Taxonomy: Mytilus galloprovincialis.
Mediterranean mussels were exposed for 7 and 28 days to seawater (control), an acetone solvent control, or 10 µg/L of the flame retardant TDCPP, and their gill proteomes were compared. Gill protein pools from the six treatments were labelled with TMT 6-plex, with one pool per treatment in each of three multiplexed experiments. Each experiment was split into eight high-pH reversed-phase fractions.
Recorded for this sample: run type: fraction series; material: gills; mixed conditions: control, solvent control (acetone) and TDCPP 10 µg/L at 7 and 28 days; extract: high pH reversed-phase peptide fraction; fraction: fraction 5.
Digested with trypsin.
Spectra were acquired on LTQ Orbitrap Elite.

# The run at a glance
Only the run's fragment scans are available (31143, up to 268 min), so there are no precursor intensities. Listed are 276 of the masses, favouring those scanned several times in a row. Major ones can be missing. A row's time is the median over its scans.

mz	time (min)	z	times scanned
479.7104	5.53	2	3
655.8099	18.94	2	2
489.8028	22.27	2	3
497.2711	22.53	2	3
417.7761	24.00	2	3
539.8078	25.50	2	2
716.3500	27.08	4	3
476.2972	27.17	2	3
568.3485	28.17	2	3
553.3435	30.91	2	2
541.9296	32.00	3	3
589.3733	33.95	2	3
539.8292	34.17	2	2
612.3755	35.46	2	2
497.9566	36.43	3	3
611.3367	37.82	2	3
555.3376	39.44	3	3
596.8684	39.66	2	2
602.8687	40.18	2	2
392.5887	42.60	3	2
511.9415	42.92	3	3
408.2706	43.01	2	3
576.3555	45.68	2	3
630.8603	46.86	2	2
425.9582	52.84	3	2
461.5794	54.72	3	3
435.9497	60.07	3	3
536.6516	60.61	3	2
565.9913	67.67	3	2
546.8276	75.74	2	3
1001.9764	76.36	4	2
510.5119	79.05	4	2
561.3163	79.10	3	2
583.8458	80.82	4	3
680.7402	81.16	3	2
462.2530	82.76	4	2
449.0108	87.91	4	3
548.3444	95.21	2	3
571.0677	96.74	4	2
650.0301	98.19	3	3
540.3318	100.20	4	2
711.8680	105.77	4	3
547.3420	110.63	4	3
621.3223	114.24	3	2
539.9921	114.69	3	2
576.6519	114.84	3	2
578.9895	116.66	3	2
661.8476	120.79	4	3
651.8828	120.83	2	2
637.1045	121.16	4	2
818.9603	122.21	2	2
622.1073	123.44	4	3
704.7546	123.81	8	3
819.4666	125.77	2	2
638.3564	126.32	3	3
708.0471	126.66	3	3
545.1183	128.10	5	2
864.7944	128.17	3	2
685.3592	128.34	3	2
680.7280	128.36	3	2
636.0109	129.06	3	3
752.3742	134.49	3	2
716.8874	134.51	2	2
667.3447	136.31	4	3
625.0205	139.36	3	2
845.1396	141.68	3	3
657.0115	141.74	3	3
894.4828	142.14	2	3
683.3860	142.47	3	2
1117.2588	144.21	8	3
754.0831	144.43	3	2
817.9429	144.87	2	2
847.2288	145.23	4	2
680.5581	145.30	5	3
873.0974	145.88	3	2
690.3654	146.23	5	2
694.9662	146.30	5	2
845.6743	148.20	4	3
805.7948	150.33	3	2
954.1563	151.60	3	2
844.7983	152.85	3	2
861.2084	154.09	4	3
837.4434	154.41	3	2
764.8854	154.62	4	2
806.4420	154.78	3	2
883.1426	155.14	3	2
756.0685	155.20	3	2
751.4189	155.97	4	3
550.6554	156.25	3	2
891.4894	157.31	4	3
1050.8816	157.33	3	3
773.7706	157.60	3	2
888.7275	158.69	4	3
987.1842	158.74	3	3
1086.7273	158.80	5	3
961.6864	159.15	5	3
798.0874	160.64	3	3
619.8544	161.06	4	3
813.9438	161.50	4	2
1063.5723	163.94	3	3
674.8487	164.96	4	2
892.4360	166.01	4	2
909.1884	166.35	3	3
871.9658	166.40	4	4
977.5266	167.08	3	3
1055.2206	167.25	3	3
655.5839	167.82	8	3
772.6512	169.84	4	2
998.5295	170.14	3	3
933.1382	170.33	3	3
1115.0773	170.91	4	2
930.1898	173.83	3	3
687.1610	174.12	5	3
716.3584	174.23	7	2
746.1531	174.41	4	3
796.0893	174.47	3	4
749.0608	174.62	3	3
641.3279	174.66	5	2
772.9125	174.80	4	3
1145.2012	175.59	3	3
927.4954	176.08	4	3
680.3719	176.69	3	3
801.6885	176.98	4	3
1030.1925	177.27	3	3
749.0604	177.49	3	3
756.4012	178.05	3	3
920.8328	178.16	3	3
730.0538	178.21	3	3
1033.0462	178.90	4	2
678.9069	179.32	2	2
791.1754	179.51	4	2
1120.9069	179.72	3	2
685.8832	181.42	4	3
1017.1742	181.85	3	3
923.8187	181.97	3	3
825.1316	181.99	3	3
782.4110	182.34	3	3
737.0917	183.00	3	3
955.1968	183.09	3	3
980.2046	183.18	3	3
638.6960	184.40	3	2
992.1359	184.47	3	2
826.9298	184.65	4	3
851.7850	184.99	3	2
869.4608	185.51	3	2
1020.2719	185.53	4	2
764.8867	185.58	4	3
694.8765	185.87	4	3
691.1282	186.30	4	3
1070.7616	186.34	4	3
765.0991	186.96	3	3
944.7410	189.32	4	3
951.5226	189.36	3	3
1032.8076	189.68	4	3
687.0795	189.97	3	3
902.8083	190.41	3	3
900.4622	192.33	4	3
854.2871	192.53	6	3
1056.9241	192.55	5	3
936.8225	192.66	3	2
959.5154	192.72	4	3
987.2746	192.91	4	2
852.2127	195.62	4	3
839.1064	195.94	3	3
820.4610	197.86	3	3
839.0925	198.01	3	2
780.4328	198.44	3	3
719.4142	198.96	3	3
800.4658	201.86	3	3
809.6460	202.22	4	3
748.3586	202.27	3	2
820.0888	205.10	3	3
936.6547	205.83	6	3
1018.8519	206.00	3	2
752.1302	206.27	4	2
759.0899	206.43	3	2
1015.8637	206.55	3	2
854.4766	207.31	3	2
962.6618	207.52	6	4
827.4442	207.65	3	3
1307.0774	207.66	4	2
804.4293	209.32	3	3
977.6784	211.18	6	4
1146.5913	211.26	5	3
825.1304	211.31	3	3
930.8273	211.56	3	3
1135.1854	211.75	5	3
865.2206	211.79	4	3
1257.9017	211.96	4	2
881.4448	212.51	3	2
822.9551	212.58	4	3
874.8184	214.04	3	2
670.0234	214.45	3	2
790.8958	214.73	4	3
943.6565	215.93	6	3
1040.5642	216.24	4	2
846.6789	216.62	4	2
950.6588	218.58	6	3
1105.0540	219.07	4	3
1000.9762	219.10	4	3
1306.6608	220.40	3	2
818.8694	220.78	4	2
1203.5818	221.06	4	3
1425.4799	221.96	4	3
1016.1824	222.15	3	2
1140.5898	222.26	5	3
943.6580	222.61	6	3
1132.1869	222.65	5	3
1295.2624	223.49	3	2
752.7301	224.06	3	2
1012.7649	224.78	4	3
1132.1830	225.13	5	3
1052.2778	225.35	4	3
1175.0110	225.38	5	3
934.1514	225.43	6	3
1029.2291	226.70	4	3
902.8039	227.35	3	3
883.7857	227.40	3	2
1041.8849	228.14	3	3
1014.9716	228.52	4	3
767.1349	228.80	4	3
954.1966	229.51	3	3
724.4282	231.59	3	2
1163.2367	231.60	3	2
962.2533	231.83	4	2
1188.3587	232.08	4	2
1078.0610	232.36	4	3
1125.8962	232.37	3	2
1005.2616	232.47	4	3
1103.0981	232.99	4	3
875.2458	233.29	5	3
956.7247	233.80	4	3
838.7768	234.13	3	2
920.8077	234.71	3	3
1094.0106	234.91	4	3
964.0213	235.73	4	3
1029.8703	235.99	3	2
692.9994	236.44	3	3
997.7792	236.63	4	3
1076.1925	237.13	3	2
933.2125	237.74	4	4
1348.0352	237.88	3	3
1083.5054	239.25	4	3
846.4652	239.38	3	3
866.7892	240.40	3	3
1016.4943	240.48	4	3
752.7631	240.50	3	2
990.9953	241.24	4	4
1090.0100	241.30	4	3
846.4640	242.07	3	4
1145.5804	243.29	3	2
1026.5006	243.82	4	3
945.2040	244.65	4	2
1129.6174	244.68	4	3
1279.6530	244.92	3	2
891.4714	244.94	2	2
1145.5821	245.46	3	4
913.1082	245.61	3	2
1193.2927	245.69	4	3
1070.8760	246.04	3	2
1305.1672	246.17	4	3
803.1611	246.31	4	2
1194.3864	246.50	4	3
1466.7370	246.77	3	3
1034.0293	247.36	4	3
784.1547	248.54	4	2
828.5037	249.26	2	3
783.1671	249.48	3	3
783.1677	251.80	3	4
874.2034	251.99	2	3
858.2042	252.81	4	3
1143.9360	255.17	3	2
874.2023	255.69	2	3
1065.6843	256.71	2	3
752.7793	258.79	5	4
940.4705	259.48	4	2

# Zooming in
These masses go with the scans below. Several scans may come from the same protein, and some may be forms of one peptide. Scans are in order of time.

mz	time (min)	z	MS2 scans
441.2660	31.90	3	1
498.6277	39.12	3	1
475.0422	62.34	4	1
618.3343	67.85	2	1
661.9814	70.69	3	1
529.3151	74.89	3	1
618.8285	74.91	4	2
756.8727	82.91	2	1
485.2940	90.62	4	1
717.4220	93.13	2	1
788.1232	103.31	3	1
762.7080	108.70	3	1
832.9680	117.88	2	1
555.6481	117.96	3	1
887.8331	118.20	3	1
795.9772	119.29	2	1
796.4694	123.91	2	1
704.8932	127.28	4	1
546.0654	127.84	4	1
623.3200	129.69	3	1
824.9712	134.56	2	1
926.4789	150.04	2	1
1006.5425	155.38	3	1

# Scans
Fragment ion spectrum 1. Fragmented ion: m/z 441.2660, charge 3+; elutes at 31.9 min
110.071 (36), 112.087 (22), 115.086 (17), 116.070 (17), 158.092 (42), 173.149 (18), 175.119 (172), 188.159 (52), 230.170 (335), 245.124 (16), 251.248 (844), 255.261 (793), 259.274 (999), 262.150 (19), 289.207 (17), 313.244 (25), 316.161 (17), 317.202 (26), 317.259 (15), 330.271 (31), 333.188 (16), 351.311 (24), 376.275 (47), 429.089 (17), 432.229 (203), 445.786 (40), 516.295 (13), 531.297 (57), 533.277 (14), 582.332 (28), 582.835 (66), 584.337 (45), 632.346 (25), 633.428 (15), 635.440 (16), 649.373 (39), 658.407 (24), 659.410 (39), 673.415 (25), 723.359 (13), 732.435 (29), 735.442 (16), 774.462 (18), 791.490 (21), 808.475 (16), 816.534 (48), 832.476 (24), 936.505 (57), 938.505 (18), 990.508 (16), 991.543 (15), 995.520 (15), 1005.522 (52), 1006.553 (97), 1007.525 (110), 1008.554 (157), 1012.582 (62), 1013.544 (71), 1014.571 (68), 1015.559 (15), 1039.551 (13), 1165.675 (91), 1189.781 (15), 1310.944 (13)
Fragment ions:
- 112.087: Imm-R-17
- 158.092: y1-17
- 175.119: y1
- 230.170: cleaved tag
- 245.124: y2-17
- 262.150: y2
- 289.207: a1
- 316.161: y3-17
- 317.202: b1
- 333.188: y3
- 432.229: b2
- 445.786: y6^2
- 531.297: b3
- 632.346: b4
- 673.415: y4-17
- 774.462: y5-17
- 791.490: y5
Peptide: [TMT6plex]-SDVTK[TMT6plex]ASR
How sure: fairly confident

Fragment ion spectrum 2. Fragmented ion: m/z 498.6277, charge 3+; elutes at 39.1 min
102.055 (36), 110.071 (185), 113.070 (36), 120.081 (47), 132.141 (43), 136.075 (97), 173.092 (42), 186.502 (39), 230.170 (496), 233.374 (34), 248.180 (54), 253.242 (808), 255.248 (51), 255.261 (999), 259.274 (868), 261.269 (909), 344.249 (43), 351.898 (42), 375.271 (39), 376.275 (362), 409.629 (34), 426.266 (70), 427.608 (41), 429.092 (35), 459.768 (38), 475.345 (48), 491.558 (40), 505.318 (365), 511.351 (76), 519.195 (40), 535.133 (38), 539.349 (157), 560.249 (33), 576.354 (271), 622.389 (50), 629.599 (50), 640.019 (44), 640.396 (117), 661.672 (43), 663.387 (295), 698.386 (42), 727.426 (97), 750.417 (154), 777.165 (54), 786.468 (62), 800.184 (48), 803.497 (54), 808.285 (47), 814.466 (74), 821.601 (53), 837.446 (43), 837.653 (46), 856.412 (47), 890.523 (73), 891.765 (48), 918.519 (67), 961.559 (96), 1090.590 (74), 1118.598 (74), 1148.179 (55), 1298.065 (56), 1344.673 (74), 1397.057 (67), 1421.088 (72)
Fragment ions:
- 102.055: Imm-E
- 230.170: cleaved tag
- 376.275: y1
- 426.266: b2-17
- 459.768: b7^2
- 505.318: y2
- 539.349: b3-17
- 576.354: y3
- 640.396: b4-17
- 663.387: y4
- 727.426: b5-17
- 750.417: y5
- 814.466: b6-17
- 837.446: y6
- 890.523: a7
- 918.519: b7
- 1090.590: y9-18
- 1118.598: b9
Peptide: [TMT6plex]-RGLTSSSAEK[TMT6plex]
How sure: confident

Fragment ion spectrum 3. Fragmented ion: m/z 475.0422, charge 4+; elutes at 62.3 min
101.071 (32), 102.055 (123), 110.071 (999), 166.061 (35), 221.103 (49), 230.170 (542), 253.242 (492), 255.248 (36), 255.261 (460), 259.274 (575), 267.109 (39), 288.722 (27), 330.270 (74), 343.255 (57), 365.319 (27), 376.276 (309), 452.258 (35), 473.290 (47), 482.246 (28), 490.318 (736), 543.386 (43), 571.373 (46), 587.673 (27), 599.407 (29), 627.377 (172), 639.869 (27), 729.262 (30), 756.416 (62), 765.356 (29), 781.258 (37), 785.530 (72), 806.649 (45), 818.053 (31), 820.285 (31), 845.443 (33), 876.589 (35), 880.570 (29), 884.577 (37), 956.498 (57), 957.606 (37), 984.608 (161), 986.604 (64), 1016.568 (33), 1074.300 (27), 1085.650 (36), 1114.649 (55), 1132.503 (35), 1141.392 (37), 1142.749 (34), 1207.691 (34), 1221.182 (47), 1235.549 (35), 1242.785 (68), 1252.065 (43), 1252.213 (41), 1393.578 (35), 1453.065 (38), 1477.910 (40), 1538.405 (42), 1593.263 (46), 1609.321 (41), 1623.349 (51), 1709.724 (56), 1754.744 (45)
Fragment ions:
- 101.071: Imm-Q
- 102.055: Imm-E
- 110.071: Imm-H
- 230.170: cleaved tag
- 343.255: b1
- 376.276: y1
- 473.290: y2-17
- 490.318: y2
- 571.373: b6^2
- 599.407: int K[TMT6plex]IQ
- 627.377: y3
- 756.416: y4
- 956.498: y6
Peptide: [TMT6plex]-LK[TMT6plex]IQAEEHNK[TMT6plex]
How sure: confident

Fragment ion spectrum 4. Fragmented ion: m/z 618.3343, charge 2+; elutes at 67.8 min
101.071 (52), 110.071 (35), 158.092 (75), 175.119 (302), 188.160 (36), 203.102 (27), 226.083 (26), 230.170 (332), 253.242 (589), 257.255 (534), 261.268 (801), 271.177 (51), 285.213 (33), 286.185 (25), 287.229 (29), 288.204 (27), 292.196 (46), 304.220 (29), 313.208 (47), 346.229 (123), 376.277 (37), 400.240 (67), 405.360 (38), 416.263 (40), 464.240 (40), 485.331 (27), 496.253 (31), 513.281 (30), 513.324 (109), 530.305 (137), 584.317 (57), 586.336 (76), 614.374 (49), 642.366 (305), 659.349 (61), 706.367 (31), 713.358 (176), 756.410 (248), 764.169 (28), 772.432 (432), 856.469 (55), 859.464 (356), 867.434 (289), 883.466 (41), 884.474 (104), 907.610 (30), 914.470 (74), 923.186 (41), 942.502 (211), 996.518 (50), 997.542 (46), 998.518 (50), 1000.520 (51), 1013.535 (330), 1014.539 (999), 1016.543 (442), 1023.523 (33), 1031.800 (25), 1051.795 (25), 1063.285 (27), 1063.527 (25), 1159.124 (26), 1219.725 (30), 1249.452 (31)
Fragment ions:
- 101.071: Imm-Q
- 158.092: y1-17
- 175.119: y1
- 230.170: cleaved tag
- 271.177: y2-17
- 288.204: y2
- 400.240: b2-64
- 416.263: y3
- 464.240: b2
- 513.281: y4-17
- 513.324: b3-64
- 530.305: y4
- 586.336: precursor-64^2
- 642.366: b4-64
- 659.349: y5
- 706.367: b4
- 756.410: b5-64
- 772.432: y6
- 859.464: y7
- 884.474: b6-64
Peptide: [TMT6plex]-M[Oxidation]SLENQLR
How sure: confident

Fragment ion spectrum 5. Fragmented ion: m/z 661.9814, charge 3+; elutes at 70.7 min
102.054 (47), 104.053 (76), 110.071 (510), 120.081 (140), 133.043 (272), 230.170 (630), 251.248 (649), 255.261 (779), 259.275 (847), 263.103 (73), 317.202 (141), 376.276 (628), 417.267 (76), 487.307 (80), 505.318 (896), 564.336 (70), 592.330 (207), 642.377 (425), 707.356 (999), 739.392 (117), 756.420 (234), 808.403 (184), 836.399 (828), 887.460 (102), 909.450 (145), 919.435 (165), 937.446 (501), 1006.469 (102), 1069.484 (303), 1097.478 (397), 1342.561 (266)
Fragment ions:
- 102.054: Imm-E
- 104.053: Imm-M
- 110.071: Imm-H
- 120.081: Imm-F
- 133.043: Imm-C(cam)
- 230.170: cleaved tag
- 263.103: int FD
- 317.202: b1
- 376.276: y1
- 417.267: a2
- 487.307: y2-18
- 505.318: y2
- 564.336: a3
- 592.330: b3
- 642.377: y3
- 707.356: b4
- 739.392: y4-17
- 756.420: y4
- 808.403: a5
- 836.399: b5
- 887.460: y5
- 909.450: a6
- 919.435: b6-18
- 937.446: b6
- 1069.484: a7
- 1097.478: b7
- 1342.561: b9
Peptide: [TMT6plex]-SQFDETC[Carbamidomethyl]MNHEK[TMT6plex]
How sure: confident

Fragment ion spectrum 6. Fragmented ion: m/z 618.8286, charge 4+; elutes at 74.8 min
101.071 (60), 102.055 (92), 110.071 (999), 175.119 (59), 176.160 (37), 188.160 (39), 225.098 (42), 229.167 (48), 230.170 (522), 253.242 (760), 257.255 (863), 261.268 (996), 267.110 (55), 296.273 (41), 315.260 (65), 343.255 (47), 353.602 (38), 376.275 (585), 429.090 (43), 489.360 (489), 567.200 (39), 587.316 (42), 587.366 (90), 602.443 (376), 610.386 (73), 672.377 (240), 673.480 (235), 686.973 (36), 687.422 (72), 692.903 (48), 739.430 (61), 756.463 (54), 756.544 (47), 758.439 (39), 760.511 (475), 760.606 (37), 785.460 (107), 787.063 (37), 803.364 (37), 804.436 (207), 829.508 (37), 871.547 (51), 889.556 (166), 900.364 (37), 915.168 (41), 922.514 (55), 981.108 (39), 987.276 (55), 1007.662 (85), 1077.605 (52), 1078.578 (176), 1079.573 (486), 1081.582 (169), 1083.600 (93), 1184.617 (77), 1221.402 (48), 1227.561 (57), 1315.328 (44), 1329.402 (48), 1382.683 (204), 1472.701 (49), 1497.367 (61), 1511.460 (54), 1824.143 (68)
Fragment ions:
- 101.071: Imm-Q
- 102.055: Imm-E
- 110.071: Imm-H
- 230.170: cleaved tag
- 315.260: a1
- 343.255: b1
- 376.275: y1
- 489.360: y2
- 602.443: y3
- 610.386: b3-17
- 673.480: y4
- 739.430: b4-17
- 760.511: y5
- 871.547: y6-18
- 889.556: y6
- 1184.617: b8
- 1382.683: b10-64
Peptide: [TMT6plex]-LRQEAENNM[Oxidation]DHESALIK[TMT6plex]
How sure: confident

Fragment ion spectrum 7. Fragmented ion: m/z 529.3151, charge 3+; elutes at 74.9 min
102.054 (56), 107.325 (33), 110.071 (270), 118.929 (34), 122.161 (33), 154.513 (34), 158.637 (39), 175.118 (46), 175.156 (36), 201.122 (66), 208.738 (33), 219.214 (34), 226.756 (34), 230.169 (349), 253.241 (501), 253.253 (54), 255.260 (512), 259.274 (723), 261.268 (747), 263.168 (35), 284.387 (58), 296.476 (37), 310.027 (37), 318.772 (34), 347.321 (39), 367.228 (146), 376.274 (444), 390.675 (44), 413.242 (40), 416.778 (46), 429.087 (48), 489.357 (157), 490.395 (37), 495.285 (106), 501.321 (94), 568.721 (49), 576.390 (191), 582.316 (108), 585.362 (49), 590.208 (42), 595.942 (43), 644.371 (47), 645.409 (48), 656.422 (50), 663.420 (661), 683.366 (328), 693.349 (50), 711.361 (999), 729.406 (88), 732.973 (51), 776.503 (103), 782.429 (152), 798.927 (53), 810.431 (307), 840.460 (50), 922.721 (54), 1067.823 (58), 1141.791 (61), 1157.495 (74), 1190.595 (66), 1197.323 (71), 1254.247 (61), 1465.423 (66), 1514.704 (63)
Fragment ions:
- 102.054: Imm-E
- 110.071: Imm-H
- 230.169: cleaved tag
- 367.228: b1
- 376.274: y1
- 489.357: y2
- 495.285: b2
- 576.390: y3
- 582.316: b3
- 645.409: y4-18
- 663.420: y4
- 683.366: a4
- 693.349: b4-18
- 711.361: b4
- 776.503: y5
- 782.429: a5
- 810.431: b5
Peptide: [TMT6plex]-HQSEVISSLK[TMT6plex]
How sure: confident

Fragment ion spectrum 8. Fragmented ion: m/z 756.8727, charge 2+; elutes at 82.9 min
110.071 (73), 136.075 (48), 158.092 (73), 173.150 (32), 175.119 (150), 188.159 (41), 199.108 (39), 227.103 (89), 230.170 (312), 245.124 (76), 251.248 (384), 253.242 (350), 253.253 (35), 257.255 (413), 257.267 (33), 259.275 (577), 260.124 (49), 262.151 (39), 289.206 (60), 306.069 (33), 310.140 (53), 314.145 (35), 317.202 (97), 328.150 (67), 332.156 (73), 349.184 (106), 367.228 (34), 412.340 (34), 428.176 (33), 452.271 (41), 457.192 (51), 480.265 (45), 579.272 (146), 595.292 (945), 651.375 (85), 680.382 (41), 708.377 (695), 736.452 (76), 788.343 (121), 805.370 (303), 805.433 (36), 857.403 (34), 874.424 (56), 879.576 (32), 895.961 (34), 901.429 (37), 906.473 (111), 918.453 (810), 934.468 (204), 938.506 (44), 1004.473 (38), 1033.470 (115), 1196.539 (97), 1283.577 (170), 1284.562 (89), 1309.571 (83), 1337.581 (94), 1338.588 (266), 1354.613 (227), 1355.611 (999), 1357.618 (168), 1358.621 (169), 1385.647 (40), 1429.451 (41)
Fragment ions:
- 136.075: Imm-Y
- 158.092: y1-17
- 175.119: y1
- 199.108: int PE-28
- 227.103: int PE
- 230.170: cleaved tag
- 245.124: y2-17
- 262.151: y2
- 289.206: a1
- 310.140: int PET-18
- 317.202: b1
- 328.150: int PET
- 332.156: y3-17
- 349.184: y3
- 452.271: a2
- 457.192: int PETE
- 480.265: b2
- 579.272: y5
- 595.292: b3
- 680.382: a4
- 708.377: b4
- 788.343: y7-17
- 805.370: y7
- 805.433: b5
- 901.429: y8-17
- 906.473: a6
- 918.453: y8
- 934.468: b6
- 1033.470: y9
- 1196.539: y10
Peptide: [TMT6plex]-SYDLPETESSR
How sure: confident

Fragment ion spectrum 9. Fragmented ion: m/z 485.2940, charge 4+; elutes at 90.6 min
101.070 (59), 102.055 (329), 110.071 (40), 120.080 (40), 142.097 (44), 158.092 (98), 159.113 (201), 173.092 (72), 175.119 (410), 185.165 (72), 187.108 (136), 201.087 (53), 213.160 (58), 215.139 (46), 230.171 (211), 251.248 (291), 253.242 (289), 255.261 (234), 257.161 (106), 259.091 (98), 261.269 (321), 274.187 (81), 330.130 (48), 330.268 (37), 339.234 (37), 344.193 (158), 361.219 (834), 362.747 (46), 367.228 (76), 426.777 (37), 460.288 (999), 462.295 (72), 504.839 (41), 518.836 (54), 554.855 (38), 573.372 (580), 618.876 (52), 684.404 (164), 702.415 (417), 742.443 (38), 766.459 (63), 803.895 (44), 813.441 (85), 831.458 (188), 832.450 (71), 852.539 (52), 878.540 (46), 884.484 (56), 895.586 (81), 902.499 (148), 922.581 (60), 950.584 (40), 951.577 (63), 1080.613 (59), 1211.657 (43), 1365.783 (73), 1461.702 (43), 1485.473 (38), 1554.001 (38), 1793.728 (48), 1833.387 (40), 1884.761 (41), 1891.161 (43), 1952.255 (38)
Fragment ions:
- 101.070: Imm-Q
- 102.055: Imm-E
- 110.071: Imm-H
- 158.092: y1-17
- 159.113: int VS-28
- 173.092: int AE-28
- 175.119: y1
- 185.165: int LV-28
- 187.108: int VS
- 201.087: int AE
- 213.160: int LV
- 230.171: cleaved tag
- 257.161: y2-17
- 259.091: int EE
- 274.187: y2
- 330.130: int AEE
- 339.234: a1
- 344.193: y3-17
- 361.219: y3
- 362.747: b2^2
- 367.228: b1
- 426.777: b3^2
- 460.288: y4
- 462.295: b4^2
- 518.836: b5^2
- 573.372: y5
- 618.876: b7^2
- 684.404: y6-18
- 702.415: y6
- 813.441: y7-18
- 831.458: y7
- 852.539: b3
- 884.484: y8-18
- 902.499: y8
- 1365.783: b8
Peptide: [TMT6plex]-HK[TMT6plex]QALAEELVSVR
How sure: confident

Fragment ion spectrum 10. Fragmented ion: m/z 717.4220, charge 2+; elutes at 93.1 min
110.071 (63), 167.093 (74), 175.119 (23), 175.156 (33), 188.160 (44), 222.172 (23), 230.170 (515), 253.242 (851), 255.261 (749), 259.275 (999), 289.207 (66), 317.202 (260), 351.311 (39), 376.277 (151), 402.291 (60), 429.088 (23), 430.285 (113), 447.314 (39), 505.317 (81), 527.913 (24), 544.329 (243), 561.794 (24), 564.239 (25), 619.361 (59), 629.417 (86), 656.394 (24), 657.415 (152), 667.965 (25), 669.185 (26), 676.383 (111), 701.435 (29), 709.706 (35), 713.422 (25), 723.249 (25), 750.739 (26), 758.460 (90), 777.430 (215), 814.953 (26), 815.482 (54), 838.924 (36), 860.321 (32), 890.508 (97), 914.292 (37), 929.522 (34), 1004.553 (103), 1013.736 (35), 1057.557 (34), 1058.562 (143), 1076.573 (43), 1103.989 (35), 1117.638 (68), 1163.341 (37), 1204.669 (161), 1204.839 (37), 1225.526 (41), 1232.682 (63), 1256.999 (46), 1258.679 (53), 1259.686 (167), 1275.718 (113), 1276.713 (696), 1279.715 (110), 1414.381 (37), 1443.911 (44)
Fragment ions:
- 230.170: cleaved tag
- 289.207: a1
- 317.202: b1
- 376.277: y1
- 402.291: a2
- 430.285: b2
- 505.317: y2
- 544.329: b3
- 619.361: y3
- 629.417: a4
- 657.415: b4
- 676.383: y4
- 758.460: b5
- 777.430: y5
- 815.482: b6
- 890.508: y6
- 929.522: b7
- 1004.553: y7
- 1058.562: b8
- 1117.638: y8
Peptide: [TMT6plex]-SLNLTGNEK[TMT6plex]
How sure: confident

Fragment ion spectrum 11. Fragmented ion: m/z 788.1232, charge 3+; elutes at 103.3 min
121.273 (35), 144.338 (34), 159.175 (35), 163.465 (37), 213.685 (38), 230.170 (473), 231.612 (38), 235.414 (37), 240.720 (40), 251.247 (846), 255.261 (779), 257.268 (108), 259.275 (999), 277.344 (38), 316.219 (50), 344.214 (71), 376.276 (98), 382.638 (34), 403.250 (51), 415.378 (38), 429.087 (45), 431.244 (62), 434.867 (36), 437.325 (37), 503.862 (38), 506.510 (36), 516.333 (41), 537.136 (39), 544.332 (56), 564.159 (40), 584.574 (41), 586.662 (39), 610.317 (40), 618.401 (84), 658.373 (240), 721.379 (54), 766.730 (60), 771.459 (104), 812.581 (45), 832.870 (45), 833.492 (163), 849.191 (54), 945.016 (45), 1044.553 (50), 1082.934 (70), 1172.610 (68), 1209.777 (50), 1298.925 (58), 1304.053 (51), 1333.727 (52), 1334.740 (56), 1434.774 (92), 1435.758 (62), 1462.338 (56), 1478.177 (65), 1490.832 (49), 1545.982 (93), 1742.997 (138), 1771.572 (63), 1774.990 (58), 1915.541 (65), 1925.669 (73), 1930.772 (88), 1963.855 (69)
Fragment ions:
- 230.170: cleaved tag
- 316.219: a1
- 344.214: b1
- 376.276: y1
- 403.250: a2
- 431.244: b2
- 516.333: a3
- 544.332: b3
- 618.401: y3
- 658.373: b4
- 771.459: b5
- 833.492: y5
- 1172.610: b9
Peptide: [TMT6plex]-NSLNLTGNEK[TMT6plex]SQLEK[TMT6plex]
How sure: confident

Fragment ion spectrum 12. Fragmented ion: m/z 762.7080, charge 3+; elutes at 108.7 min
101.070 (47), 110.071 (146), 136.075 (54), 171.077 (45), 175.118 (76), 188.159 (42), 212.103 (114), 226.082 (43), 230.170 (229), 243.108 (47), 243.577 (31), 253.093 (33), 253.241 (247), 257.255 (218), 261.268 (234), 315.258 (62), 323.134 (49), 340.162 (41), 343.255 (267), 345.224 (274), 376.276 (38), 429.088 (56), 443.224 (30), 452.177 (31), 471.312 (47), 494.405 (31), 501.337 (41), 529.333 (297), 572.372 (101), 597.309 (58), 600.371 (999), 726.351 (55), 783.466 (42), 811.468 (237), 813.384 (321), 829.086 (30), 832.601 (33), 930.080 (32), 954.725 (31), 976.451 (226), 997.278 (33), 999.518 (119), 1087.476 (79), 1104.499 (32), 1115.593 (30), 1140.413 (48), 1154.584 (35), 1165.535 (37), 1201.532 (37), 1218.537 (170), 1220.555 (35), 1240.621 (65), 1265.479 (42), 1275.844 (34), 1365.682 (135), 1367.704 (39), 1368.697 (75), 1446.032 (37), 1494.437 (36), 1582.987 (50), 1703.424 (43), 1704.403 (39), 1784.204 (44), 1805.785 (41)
Fragment ions:
- 101.070: Imm-Q
- 110.071: Imm-H
- 136.075: Imm-Y
- 175.118: y1
- 212.103: int PN
- 230.170: cleaved tag
- 243.108: int NQ
- 253.093: int HD
- 315.258: a1
- 340.162: int PNQ
- 343.255: b1
- 345.224: y3
- 443.224: y4-17
- 501.337: a2
- 529.333: b2
- 572.372: a3
- 597.309: y5
- 600.371: b3
- 726.351: y6
- 783.466: a5
- 811.468: b5
- 813.384: y7
- 976.451: y8
- 1087.476: y9-17
- 1104.499: y9
- 1201.532: y10-17
Peptide: [TMT6plex]-LWAPNQENQYSEHDGLR
How sure: confident

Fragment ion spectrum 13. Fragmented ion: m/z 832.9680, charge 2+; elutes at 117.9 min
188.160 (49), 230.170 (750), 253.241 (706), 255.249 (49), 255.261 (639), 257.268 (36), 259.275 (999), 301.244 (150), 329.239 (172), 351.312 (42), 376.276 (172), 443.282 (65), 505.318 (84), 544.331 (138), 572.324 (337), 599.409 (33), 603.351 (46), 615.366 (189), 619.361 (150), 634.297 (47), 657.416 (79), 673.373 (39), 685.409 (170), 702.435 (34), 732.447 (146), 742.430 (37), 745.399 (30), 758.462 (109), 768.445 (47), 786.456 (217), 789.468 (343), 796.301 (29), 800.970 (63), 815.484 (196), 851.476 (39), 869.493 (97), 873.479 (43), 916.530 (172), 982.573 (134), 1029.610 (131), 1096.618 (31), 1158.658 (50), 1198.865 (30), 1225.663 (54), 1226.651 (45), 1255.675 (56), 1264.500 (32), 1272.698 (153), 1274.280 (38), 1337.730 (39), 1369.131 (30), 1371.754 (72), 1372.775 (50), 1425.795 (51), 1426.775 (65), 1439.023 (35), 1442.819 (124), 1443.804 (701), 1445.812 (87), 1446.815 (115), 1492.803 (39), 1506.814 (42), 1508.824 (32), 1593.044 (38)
Fragment ions:
- 230.170: cleaved tag
- 301.244: a1
- 329.239: b1
- 376.276: y1
- 443.282: b2
- 505.318: y2
- 544.331: a3
- 572.324: b3
- 619.361: y3
- 657.416: a4
- 685.409: b4
- 732.447: y4
- 758.462: a5
- 768.445: b5-18
- 786.456: b5
- 800.970: precursor-64^2
- 815.484: y5-64
- 869.493: b6-64
- 916.530: y6-64
- 982.573: b7-64
- 1029.610: y7-64
- 1096.618: b8-64
- 1158.658: y8-64
- 1225.663: b9-64
- 1272.698: y9-64
Peptide: [TMT6plex]-VNELTM[Oxidation]LNEK[TMT6plex]
How sure: confident

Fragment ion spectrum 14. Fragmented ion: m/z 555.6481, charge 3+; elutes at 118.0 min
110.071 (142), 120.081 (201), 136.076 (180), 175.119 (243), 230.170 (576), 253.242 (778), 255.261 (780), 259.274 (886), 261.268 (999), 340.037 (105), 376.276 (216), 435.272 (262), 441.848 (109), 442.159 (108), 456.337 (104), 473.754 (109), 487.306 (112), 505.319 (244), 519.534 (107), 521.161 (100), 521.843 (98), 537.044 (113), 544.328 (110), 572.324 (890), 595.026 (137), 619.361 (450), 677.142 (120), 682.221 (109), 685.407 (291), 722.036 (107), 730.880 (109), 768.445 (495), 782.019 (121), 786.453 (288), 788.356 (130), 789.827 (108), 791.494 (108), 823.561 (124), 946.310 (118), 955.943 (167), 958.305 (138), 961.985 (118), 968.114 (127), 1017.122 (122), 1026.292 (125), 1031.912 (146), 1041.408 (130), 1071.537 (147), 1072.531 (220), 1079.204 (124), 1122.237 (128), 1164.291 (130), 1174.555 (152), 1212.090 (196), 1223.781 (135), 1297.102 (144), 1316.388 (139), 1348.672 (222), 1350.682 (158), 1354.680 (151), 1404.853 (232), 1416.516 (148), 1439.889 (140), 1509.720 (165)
Same neutral mass as scan 13, in a different charge state and at about the same time. Shared peaks include that scan's b3, b4, b5, y1, y2 and y3.
Fragment ions:
- 230.170: cleaved tag
- 376.276: y1
- 487.306: y2-18
- 505.319: y2
- 544.328: a3
- 572.324: b3
- 619.361: y3
- 685.407: b4
- 768.445: b5-18
- 786.453: b5
Peptide: [TMT6plex]-VNELTM[Oxidation]LNEK[TMT6plex]
How sure: confident

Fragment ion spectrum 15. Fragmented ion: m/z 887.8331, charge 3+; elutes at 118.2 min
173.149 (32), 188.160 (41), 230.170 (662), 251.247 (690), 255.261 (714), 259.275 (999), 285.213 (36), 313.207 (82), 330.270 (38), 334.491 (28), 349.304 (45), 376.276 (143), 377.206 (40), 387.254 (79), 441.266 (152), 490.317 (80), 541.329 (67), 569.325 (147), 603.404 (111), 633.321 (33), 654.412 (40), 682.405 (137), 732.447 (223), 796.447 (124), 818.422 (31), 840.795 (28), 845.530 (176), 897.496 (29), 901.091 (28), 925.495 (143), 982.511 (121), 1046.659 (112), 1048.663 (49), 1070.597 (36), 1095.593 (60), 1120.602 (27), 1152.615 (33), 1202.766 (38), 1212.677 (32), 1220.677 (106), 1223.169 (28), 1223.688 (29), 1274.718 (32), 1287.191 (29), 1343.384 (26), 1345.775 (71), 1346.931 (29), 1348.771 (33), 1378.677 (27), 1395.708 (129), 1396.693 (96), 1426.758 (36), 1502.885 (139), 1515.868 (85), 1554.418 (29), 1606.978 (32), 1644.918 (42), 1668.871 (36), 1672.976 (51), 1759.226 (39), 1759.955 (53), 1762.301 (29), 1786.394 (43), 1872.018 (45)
Fragment ions:
- 230.170: cleaved tag
- 376.276: y1
- 377.206: b1
- 441.266: b2-64
- 490.317: y2
- 569.325: b3-64
- 603.404: y3
- 633.321: b3
- 682.405: b4-64
- 732.447: y4
- 796.447: b5-64
- 845.530: y5
- 925.495: b6-64
- 982.511: b7-64
- 1070.597: y15-17^2
- 1095.593: b8-64
- 1152.615: b9-64
- 1202.766: y6
- 1395.708: b11-64
- 1502.885: y9
- 1672.976: y11
Peptide: [TMT6plex]-M[Oxidation]QQLNEGLGQDK[TMT6plex]IELNK[TMT6plex]
How sure: confident

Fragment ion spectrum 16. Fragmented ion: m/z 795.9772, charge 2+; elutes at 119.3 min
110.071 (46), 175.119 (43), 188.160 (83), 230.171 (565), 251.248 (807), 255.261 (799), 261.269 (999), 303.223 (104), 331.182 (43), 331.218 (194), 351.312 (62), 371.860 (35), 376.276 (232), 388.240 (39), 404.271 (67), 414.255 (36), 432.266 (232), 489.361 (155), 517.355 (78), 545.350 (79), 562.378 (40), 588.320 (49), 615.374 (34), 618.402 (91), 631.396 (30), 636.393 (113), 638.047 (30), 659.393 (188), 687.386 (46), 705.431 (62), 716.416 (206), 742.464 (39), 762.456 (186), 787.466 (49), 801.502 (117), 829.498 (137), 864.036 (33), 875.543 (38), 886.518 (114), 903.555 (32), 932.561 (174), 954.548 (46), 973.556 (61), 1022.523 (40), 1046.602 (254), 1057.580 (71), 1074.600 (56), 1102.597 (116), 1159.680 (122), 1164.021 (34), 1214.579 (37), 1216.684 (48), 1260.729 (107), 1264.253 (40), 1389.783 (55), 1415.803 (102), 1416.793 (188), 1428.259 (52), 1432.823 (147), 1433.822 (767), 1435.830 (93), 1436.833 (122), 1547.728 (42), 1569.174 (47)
Fragment ions:
- 230.171: cleaved tag
- 303.223: a1
- 331.218: b1
- 376.276: y1
- 404.271: a2
- 414.255: b2-18
- 432.266: b2
- 489.361: y2
- 517.355: a3
- 545.350: b3
- 618.402: y3
- 631.396: a4
- 659.393: b4
- 705.431: y4
- 716.416: b5
- 762.456: y5
- 787.466: precursor-17^2
- 801.502: a6
- 829.498: b6
- 875.543: y6
- 886.518: b7
- 932.561: y7
- 973.556: b8
- 1046.602: y8
- 1074.600: a9
- 1102.597: b9
- 1159.680: y9
- 1260.729: y10
Peptide: [TMT6plex]-TTINGLGSELK[TMT6plex]
How sure: confident

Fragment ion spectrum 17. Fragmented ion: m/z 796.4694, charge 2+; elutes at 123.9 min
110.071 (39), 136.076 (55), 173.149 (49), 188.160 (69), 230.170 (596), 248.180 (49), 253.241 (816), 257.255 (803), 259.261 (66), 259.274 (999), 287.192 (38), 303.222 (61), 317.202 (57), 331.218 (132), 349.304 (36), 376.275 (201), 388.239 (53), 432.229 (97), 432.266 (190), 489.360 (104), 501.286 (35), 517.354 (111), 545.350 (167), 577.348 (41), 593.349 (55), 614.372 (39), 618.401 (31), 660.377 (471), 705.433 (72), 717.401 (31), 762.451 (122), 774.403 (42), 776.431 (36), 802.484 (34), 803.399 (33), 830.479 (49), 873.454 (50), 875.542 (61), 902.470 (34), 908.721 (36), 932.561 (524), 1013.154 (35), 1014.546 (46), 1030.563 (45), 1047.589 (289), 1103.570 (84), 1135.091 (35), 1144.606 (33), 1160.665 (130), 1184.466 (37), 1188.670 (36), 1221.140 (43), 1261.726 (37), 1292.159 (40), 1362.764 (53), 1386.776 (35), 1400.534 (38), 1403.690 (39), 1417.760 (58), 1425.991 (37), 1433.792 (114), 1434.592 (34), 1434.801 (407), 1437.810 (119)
Against scan 16, this peptide measures about 0.98 Da heavier. Shared peaks include that scan's b3, y1, y2, y3, y4, y5, y6 and y7. Moved by the same mass: that scan's b4 to 660.377, b5 to 717.401, b6 to 830.479, b9 to 1103.570, y8 to 1047.589.
Fragment ions:
- 230.170: cleaved tag
- 303.222: a1
- 331.218: b1
- 376.275: y1
- 432.266: b2
- 489.360: y2
- 517.354: a3
- 545.350: b3
- 618.401: y3
- 660.377: b4
- 705.433: y4
- 717.401: b5
- 762.451: y5
- 802.484: a6
- 830.479: b6
- 875.542: y6
- 932.561: y7
- 1030.563: y8-17
- 1047.589: y8
- 1103.570: b9
- 1160.665: y9
- 1261.726: y10
Peptide: [TMT6plex]-TTIN[Deamidated]GLGSELK[TMT6plex]
How sure: confident

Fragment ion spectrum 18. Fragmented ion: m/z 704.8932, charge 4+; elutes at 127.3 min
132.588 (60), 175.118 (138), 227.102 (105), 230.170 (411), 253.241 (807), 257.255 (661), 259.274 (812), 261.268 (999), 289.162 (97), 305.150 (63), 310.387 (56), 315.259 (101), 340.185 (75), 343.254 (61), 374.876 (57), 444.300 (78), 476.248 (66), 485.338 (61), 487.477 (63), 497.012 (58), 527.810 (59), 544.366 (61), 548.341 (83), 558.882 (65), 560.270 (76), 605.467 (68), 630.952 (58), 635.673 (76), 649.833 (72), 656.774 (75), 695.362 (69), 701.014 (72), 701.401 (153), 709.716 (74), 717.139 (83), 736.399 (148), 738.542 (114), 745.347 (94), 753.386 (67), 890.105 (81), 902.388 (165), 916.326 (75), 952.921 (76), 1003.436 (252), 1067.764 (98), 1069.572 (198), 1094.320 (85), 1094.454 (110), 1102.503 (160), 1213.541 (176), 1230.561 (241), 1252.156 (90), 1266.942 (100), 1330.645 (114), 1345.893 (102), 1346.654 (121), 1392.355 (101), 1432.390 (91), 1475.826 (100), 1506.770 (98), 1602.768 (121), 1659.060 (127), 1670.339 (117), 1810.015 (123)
Fragment ions:
- 175.118: y1
- 230.170: cleaved tag
- 289.162: y2
- 315.259: a1
- 343.254: b1
- 444.300: b2
- 544.366: a3
- 560.270: y9^2
- 701.401: b4
- 902.388: y7-17
- 1003.436: y8-17
- 1102.503: y9-17
- 1230.561: y10-17
- 1346.654: y11
Peptide: [TMT6plex]-LTQEK[TMT6plex]GELIVQVTDTERENR
How sure: fairly confident

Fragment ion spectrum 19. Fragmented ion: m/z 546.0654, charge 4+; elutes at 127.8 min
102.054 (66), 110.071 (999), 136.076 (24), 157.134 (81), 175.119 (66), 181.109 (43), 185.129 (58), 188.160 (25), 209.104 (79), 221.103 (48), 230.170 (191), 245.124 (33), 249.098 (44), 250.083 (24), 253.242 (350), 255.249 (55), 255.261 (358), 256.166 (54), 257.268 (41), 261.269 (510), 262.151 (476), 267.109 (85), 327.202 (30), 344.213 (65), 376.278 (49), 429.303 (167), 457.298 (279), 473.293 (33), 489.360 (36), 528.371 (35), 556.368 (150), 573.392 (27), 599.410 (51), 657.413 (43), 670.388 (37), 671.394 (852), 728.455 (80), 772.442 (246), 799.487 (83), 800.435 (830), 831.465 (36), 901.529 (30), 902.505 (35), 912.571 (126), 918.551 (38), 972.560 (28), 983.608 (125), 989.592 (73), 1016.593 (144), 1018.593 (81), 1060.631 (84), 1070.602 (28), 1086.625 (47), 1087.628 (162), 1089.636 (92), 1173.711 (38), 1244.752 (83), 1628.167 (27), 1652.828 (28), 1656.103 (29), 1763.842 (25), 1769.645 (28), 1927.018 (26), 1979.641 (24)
Fragment ions:
- 102.054: Imm-E
- 110.071: Imm-H
- 157.134: int AL-28
- 175.119: y1
- 181.109: int HA-28
- 185.129: int AL
- 209.104: int HA
- 230.170: cleaved tag
- 245.124: y2-17
- 249.098: int EH-18
- 256.166: int ALA
- 262.151: y2
- 267.109: int EH
- 327.202: int ALAA
- 344.213: b2
- 429.303: a3
- 457.298: b3
- 473.293: int K[TMT6plex]D
- 528.371: a4
- 556.368: b4
- 657.413: int ALK[TMT6plex]D
- 671.394: b5
- 772.442: a6
- 800.435: b6
- 901.529: y6-17
- 918.551: y6
- 972.560: y7-17
- 989.592: y7
- 1060.631: y8
- 1173.711: y9
- 1244.752: y10
Peptide: [TMT6plex]-GGLVDEHALAAALK[TMT6plex]DSR
How sure: confident

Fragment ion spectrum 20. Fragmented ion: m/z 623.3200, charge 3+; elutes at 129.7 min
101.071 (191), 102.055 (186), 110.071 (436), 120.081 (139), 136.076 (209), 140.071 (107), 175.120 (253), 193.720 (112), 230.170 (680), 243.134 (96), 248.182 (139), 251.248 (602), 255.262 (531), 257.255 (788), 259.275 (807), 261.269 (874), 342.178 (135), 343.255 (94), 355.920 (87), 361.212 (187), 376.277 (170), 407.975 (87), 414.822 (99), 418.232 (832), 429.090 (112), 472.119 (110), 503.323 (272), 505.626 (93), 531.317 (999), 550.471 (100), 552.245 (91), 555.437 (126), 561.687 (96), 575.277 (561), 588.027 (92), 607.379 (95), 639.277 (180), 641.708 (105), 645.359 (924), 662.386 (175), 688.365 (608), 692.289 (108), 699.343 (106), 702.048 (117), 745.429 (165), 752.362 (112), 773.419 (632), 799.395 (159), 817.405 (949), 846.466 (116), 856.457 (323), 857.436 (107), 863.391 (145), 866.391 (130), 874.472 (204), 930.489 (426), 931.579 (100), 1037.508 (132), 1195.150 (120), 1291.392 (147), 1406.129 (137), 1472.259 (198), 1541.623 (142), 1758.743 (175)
Fragment ions:
- 101.071: Imm-Q
- 102.055: Imm-E
- 175.120: y1
- 230.170: cleaved tag
- 361.212: b1
- 418.232: b2
- 503.323: a3
- 531.317: b3
- 552.245: y4
- 575.277: y5-64
- 639.277: y5
- 645.359: b4
- 688.365: y6-64
- 745.429: a5
- 752.362: y6
- 773.419: b5
- 817.405: y7-64
- 846.466: a6
- 856.457: b6-18
- 857.436: b6-17
- 863.391: y7-18
- 874.472: b6
- 930.489: y8-64
Peptide: [TMT6plex]-MGLNQTLELSEM[Oxidation]TR
How sure: confident

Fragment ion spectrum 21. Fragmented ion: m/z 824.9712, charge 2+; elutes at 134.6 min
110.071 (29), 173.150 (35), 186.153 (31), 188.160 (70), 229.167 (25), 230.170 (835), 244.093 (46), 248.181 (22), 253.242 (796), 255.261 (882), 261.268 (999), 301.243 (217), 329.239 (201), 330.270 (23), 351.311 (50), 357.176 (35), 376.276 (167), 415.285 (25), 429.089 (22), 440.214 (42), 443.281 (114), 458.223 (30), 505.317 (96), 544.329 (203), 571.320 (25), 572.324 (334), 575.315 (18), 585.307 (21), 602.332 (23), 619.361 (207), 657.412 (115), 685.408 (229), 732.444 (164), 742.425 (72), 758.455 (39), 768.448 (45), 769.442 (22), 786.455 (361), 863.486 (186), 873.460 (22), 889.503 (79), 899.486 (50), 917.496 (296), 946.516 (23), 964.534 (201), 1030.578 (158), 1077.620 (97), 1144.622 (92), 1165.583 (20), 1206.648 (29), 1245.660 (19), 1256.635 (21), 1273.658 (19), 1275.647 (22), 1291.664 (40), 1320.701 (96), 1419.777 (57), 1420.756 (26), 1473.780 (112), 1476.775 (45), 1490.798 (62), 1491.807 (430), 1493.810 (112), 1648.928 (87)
Compared with scan 13, this peptide measures about 15.99 Da lighter. Recurring here: scan 13's b2, b3, b4, b5, y1, y2, y3 and y4.
Fragment ions:
- 230.170: cleaved tag
- 244.093: int NE
- 301.243: a1
- 329.239: b1
- 357.176: int NEL
- 376.276: y1
- 415.285: a2
- 443.281: b2
- 458.223: int NELT
- 505.317: y2
- 544.329: a3
- 572.324: b3
- 602.332: y3-17
- 619.361: y3
- 657.412: a4
- 685.408: b4
- 732.444: y4
- 768.448: b5-18
- 786.455: b5
- 863.486: y5
- 889.503: a6
- 899.486: b6-18
- 917.496: b6
- 946.516: y6-18
- 964.534: y6
- 1030.578: b7
- 1077.620: y7
- 1144.622: b8
- 1206.648: y8
- 1256.635: b9-17
- 1273.658: b9
- 1320.701: y9
- 1648.928: precursor
Peptide: [TMT6plex]-VNELTMLNEK[TMT6plex]
How sure: confident

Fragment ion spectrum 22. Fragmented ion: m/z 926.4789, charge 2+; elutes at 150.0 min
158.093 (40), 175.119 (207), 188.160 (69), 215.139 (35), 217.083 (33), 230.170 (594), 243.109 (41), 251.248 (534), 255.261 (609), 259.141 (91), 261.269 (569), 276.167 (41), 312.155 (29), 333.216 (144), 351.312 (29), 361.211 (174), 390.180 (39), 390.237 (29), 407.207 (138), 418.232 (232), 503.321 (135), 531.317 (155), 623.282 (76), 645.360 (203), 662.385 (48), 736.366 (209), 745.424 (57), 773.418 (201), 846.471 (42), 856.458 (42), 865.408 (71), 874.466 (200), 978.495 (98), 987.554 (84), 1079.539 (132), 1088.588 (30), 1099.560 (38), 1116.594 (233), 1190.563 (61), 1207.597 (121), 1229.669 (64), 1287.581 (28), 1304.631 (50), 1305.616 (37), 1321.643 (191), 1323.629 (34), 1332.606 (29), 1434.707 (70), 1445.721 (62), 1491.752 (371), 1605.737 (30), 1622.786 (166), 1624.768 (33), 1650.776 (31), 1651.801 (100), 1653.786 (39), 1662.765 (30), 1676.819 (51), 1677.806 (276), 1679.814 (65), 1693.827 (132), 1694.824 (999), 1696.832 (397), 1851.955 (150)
Against scan 20, this peptide measures about 15.99 Da lighter. Shared peaks include that scan's b1, b2, b3, b4, b5, b6 and y1. Moved by the same mass: scan 20's y5 to 623.282, y6 to 736.366.
Fragment ions:
- 158.093: y1-17
- 175.119: y1
- 215.139: int TL
- 217.083: int SE
- 230.170: cleaved tag
- 243.109: int NQ
- 259.141: y2-17
- 276.167: y2
- 333.216: a1
- 361.211: b1
- 390.180: y3-17
- 390.237: a2
- 407.207: y3
- 418.232: b2
- 503.321: a3
- 531.317: b3
- 623.282: y5
- 645.360: b4
- 736.366: y6
- 745.424: a5
- 773.418: b5
- 846.471: a6
- 856.458: b6-18
- 865.408: y7
- 874.466: b6
- 978.495: y8
- 987.554: b7
- 1079.539: y9
- 1099.560: b8-17
- 1116.594: b8
- 1190.563: y10-17
- 1207.597: y10
- 1229.669: b9
- 1321.643: y11
- 1491.752: y13
- 1851.955: precursor
Peptide: [TMT6plex]-MGLNQTLELSEMTR
How sure: confident

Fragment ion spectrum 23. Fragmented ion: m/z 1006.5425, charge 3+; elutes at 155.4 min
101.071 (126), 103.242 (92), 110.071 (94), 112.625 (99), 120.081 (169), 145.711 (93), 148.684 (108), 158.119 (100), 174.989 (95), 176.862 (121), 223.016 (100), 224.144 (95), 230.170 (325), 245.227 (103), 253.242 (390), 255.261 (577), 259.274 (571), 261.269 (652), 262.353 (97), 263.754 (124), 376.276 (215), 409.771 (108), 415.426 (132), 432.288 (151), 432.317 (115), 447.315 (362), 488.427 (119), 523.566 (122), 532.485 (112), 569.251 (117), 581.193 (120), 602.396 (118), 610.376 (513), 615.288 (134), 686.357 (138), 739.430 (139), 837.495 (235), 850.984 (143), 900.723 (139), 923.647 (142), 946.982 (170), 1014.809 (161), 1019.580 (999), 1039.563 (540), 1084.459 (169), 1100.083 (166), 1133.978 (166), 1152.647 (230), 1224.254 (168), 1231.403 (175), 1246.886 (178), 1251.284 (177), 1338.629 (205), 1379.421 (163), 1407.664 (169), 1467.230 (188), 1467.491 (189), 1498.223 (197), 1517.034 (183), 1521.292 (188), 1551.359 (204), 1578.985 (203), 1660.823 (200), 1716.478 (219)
Fragment ions:
- 101.071: Imm-Q
- 120.081: Imm-F
- 230.170: cleaved tag
- 376.276: y1
- 447.315: y2
- 610.376: y3
- 1019.580: b5
- 1039.563: y7
- 1152.647: y8
Peptide: [TMT6plex]-K[TMT6plex]ESTDPMETQFLLSDQVYAK[TMT6plex]
How sure: fairly confident

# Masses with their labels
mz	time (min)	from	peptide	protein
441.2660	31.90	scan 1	[TMT6plex]-SDVTK[TMT6plex]ASR	Rootletin (A0A8B6DTX0)
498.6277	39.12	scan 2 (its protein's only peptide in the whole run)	[TMT6plex]-RGLTSSSAEK[TMT6plex]	Uncharacterized protein (A0A8B6GH04) (rests on one peptide)
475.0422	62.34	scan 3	[TMT6plex]-LK[TMT6plex]IQAEEHNK[TMT6plex]	Rootletin (A0A8B6DTX0)
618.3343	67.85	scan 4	[TMT6plex]-M[Oxidation]SLENQLR	Rootletin (A0A8B6DTX0)
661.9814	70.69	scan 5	[TMT6plex]-SQFDETC[Carbamidomethyl]MNHEK[TMT6plex]	Rootletin (A0A8B6DTX0)
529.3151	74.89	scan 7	[TMT6plex]-HQSEVISSLK[TMT6plex]	Rootletin (A0A8B6DTX0)
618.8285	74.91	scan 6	[TMT6plex]-LRQEAENNM[Oxidation]DHESALIK[TMT6plex]	Rootletin (A0A8B6DTX0)
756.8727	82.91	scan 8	[TMT6plex]-SYDLPETESSR	Rootletin (A0A8B6DTX0)
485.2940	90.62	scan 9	[TMT6plex]-HK[TMT6plex]QALAEELVSVR	Rootletin (A0A8B6DTX0)
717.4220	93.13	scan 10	[TMT6plex]-SLNLTGNEK[TMT6plex]	Rootletin (A0A8B6DTX0)
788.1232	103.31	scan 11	[TMT6plex]-NSLNLTGNEK[TMT6plex]SQLEK[TMT6plex]	Rootletin (A0A8B6DTX0)
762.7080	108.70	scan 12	[TMT6plex]-LWAPNQENQYSEHDGLR	Hemicentin (A0A8B6H3R2)
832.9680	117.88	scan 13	[TMT6plex]-VNELTM[Oxidation]LNEK[TMT6plex]	Rootletin (A0A8B6DTX0)
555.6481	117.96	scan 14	[TMT6plex]-VNELTM[Oxidation]LNEK[TMT6plex]	Rootletin (A0A8B6DTX0)
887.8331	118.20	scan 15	[TMT6plex]-M[Oxidation]QQLNEGLGQDK[TMT6plex]IELNK[TMT6plex]	Rootletin (A0A8B6DTX0)
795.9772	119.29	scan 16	[TMT6plex]-TTINGLGSELK[TMT6plex]	Rootletin (A0A8B6DTX0)
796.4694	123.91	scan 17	[TMT6plex]-TTIN[Deamidated]GLGSELK[TMT6plex]	Rootletin (A0A8B6DTX0)
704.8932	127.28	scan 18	[TMT6plex]-LTQEK[TMT6plex]GELIVQVTDTERENR	Rootletin (A0A8B6DTX0)
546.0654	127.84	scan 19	[TMT6plex]-GGLVDEHALAAALK[TMT6plex]DSR	C-terminal-binding protein 2 (A0A8B6H0Z8)
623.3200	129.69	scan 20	[TMT6plex]-MGLNQTLELSEM[Oxidation]TR	Rootletin (A0A8B6DTX0)
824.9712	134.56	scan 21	[TMT6plex]-VNELTMLNEK[TMT6plex]	Rootletin (A0A8B6DTX0)
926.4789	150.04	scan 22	[TMT6plex]-MGLNQTLELSEMTR	Rootletin (A0A8B6DTX0)
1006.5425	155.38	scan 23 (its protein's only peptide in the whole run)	[TMT6plex]-K[TMT6plex]ESTDPMETQFLLSDQVYAK[TMT6plex]	Prefoldin subunit 3 (A0A8B6GC26) (rests on one peptide)

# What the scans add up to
- Scans 1, 3, 4, 5, 6, 7, 8, 9, 10, 11, 13, 14, 15, 16, 17, 18, 20, 21 and 22: 15 peptides of Rootletin (MGAL_10B030738, A0A8B6DTX0). These scans cover residues 243-259, 364-371, 403-410, 434-453, 474-484, 635-649, 780-796, 841-854, 881-893, 913-942, 1147-1157 and 1161-1172 of its 1630 residues.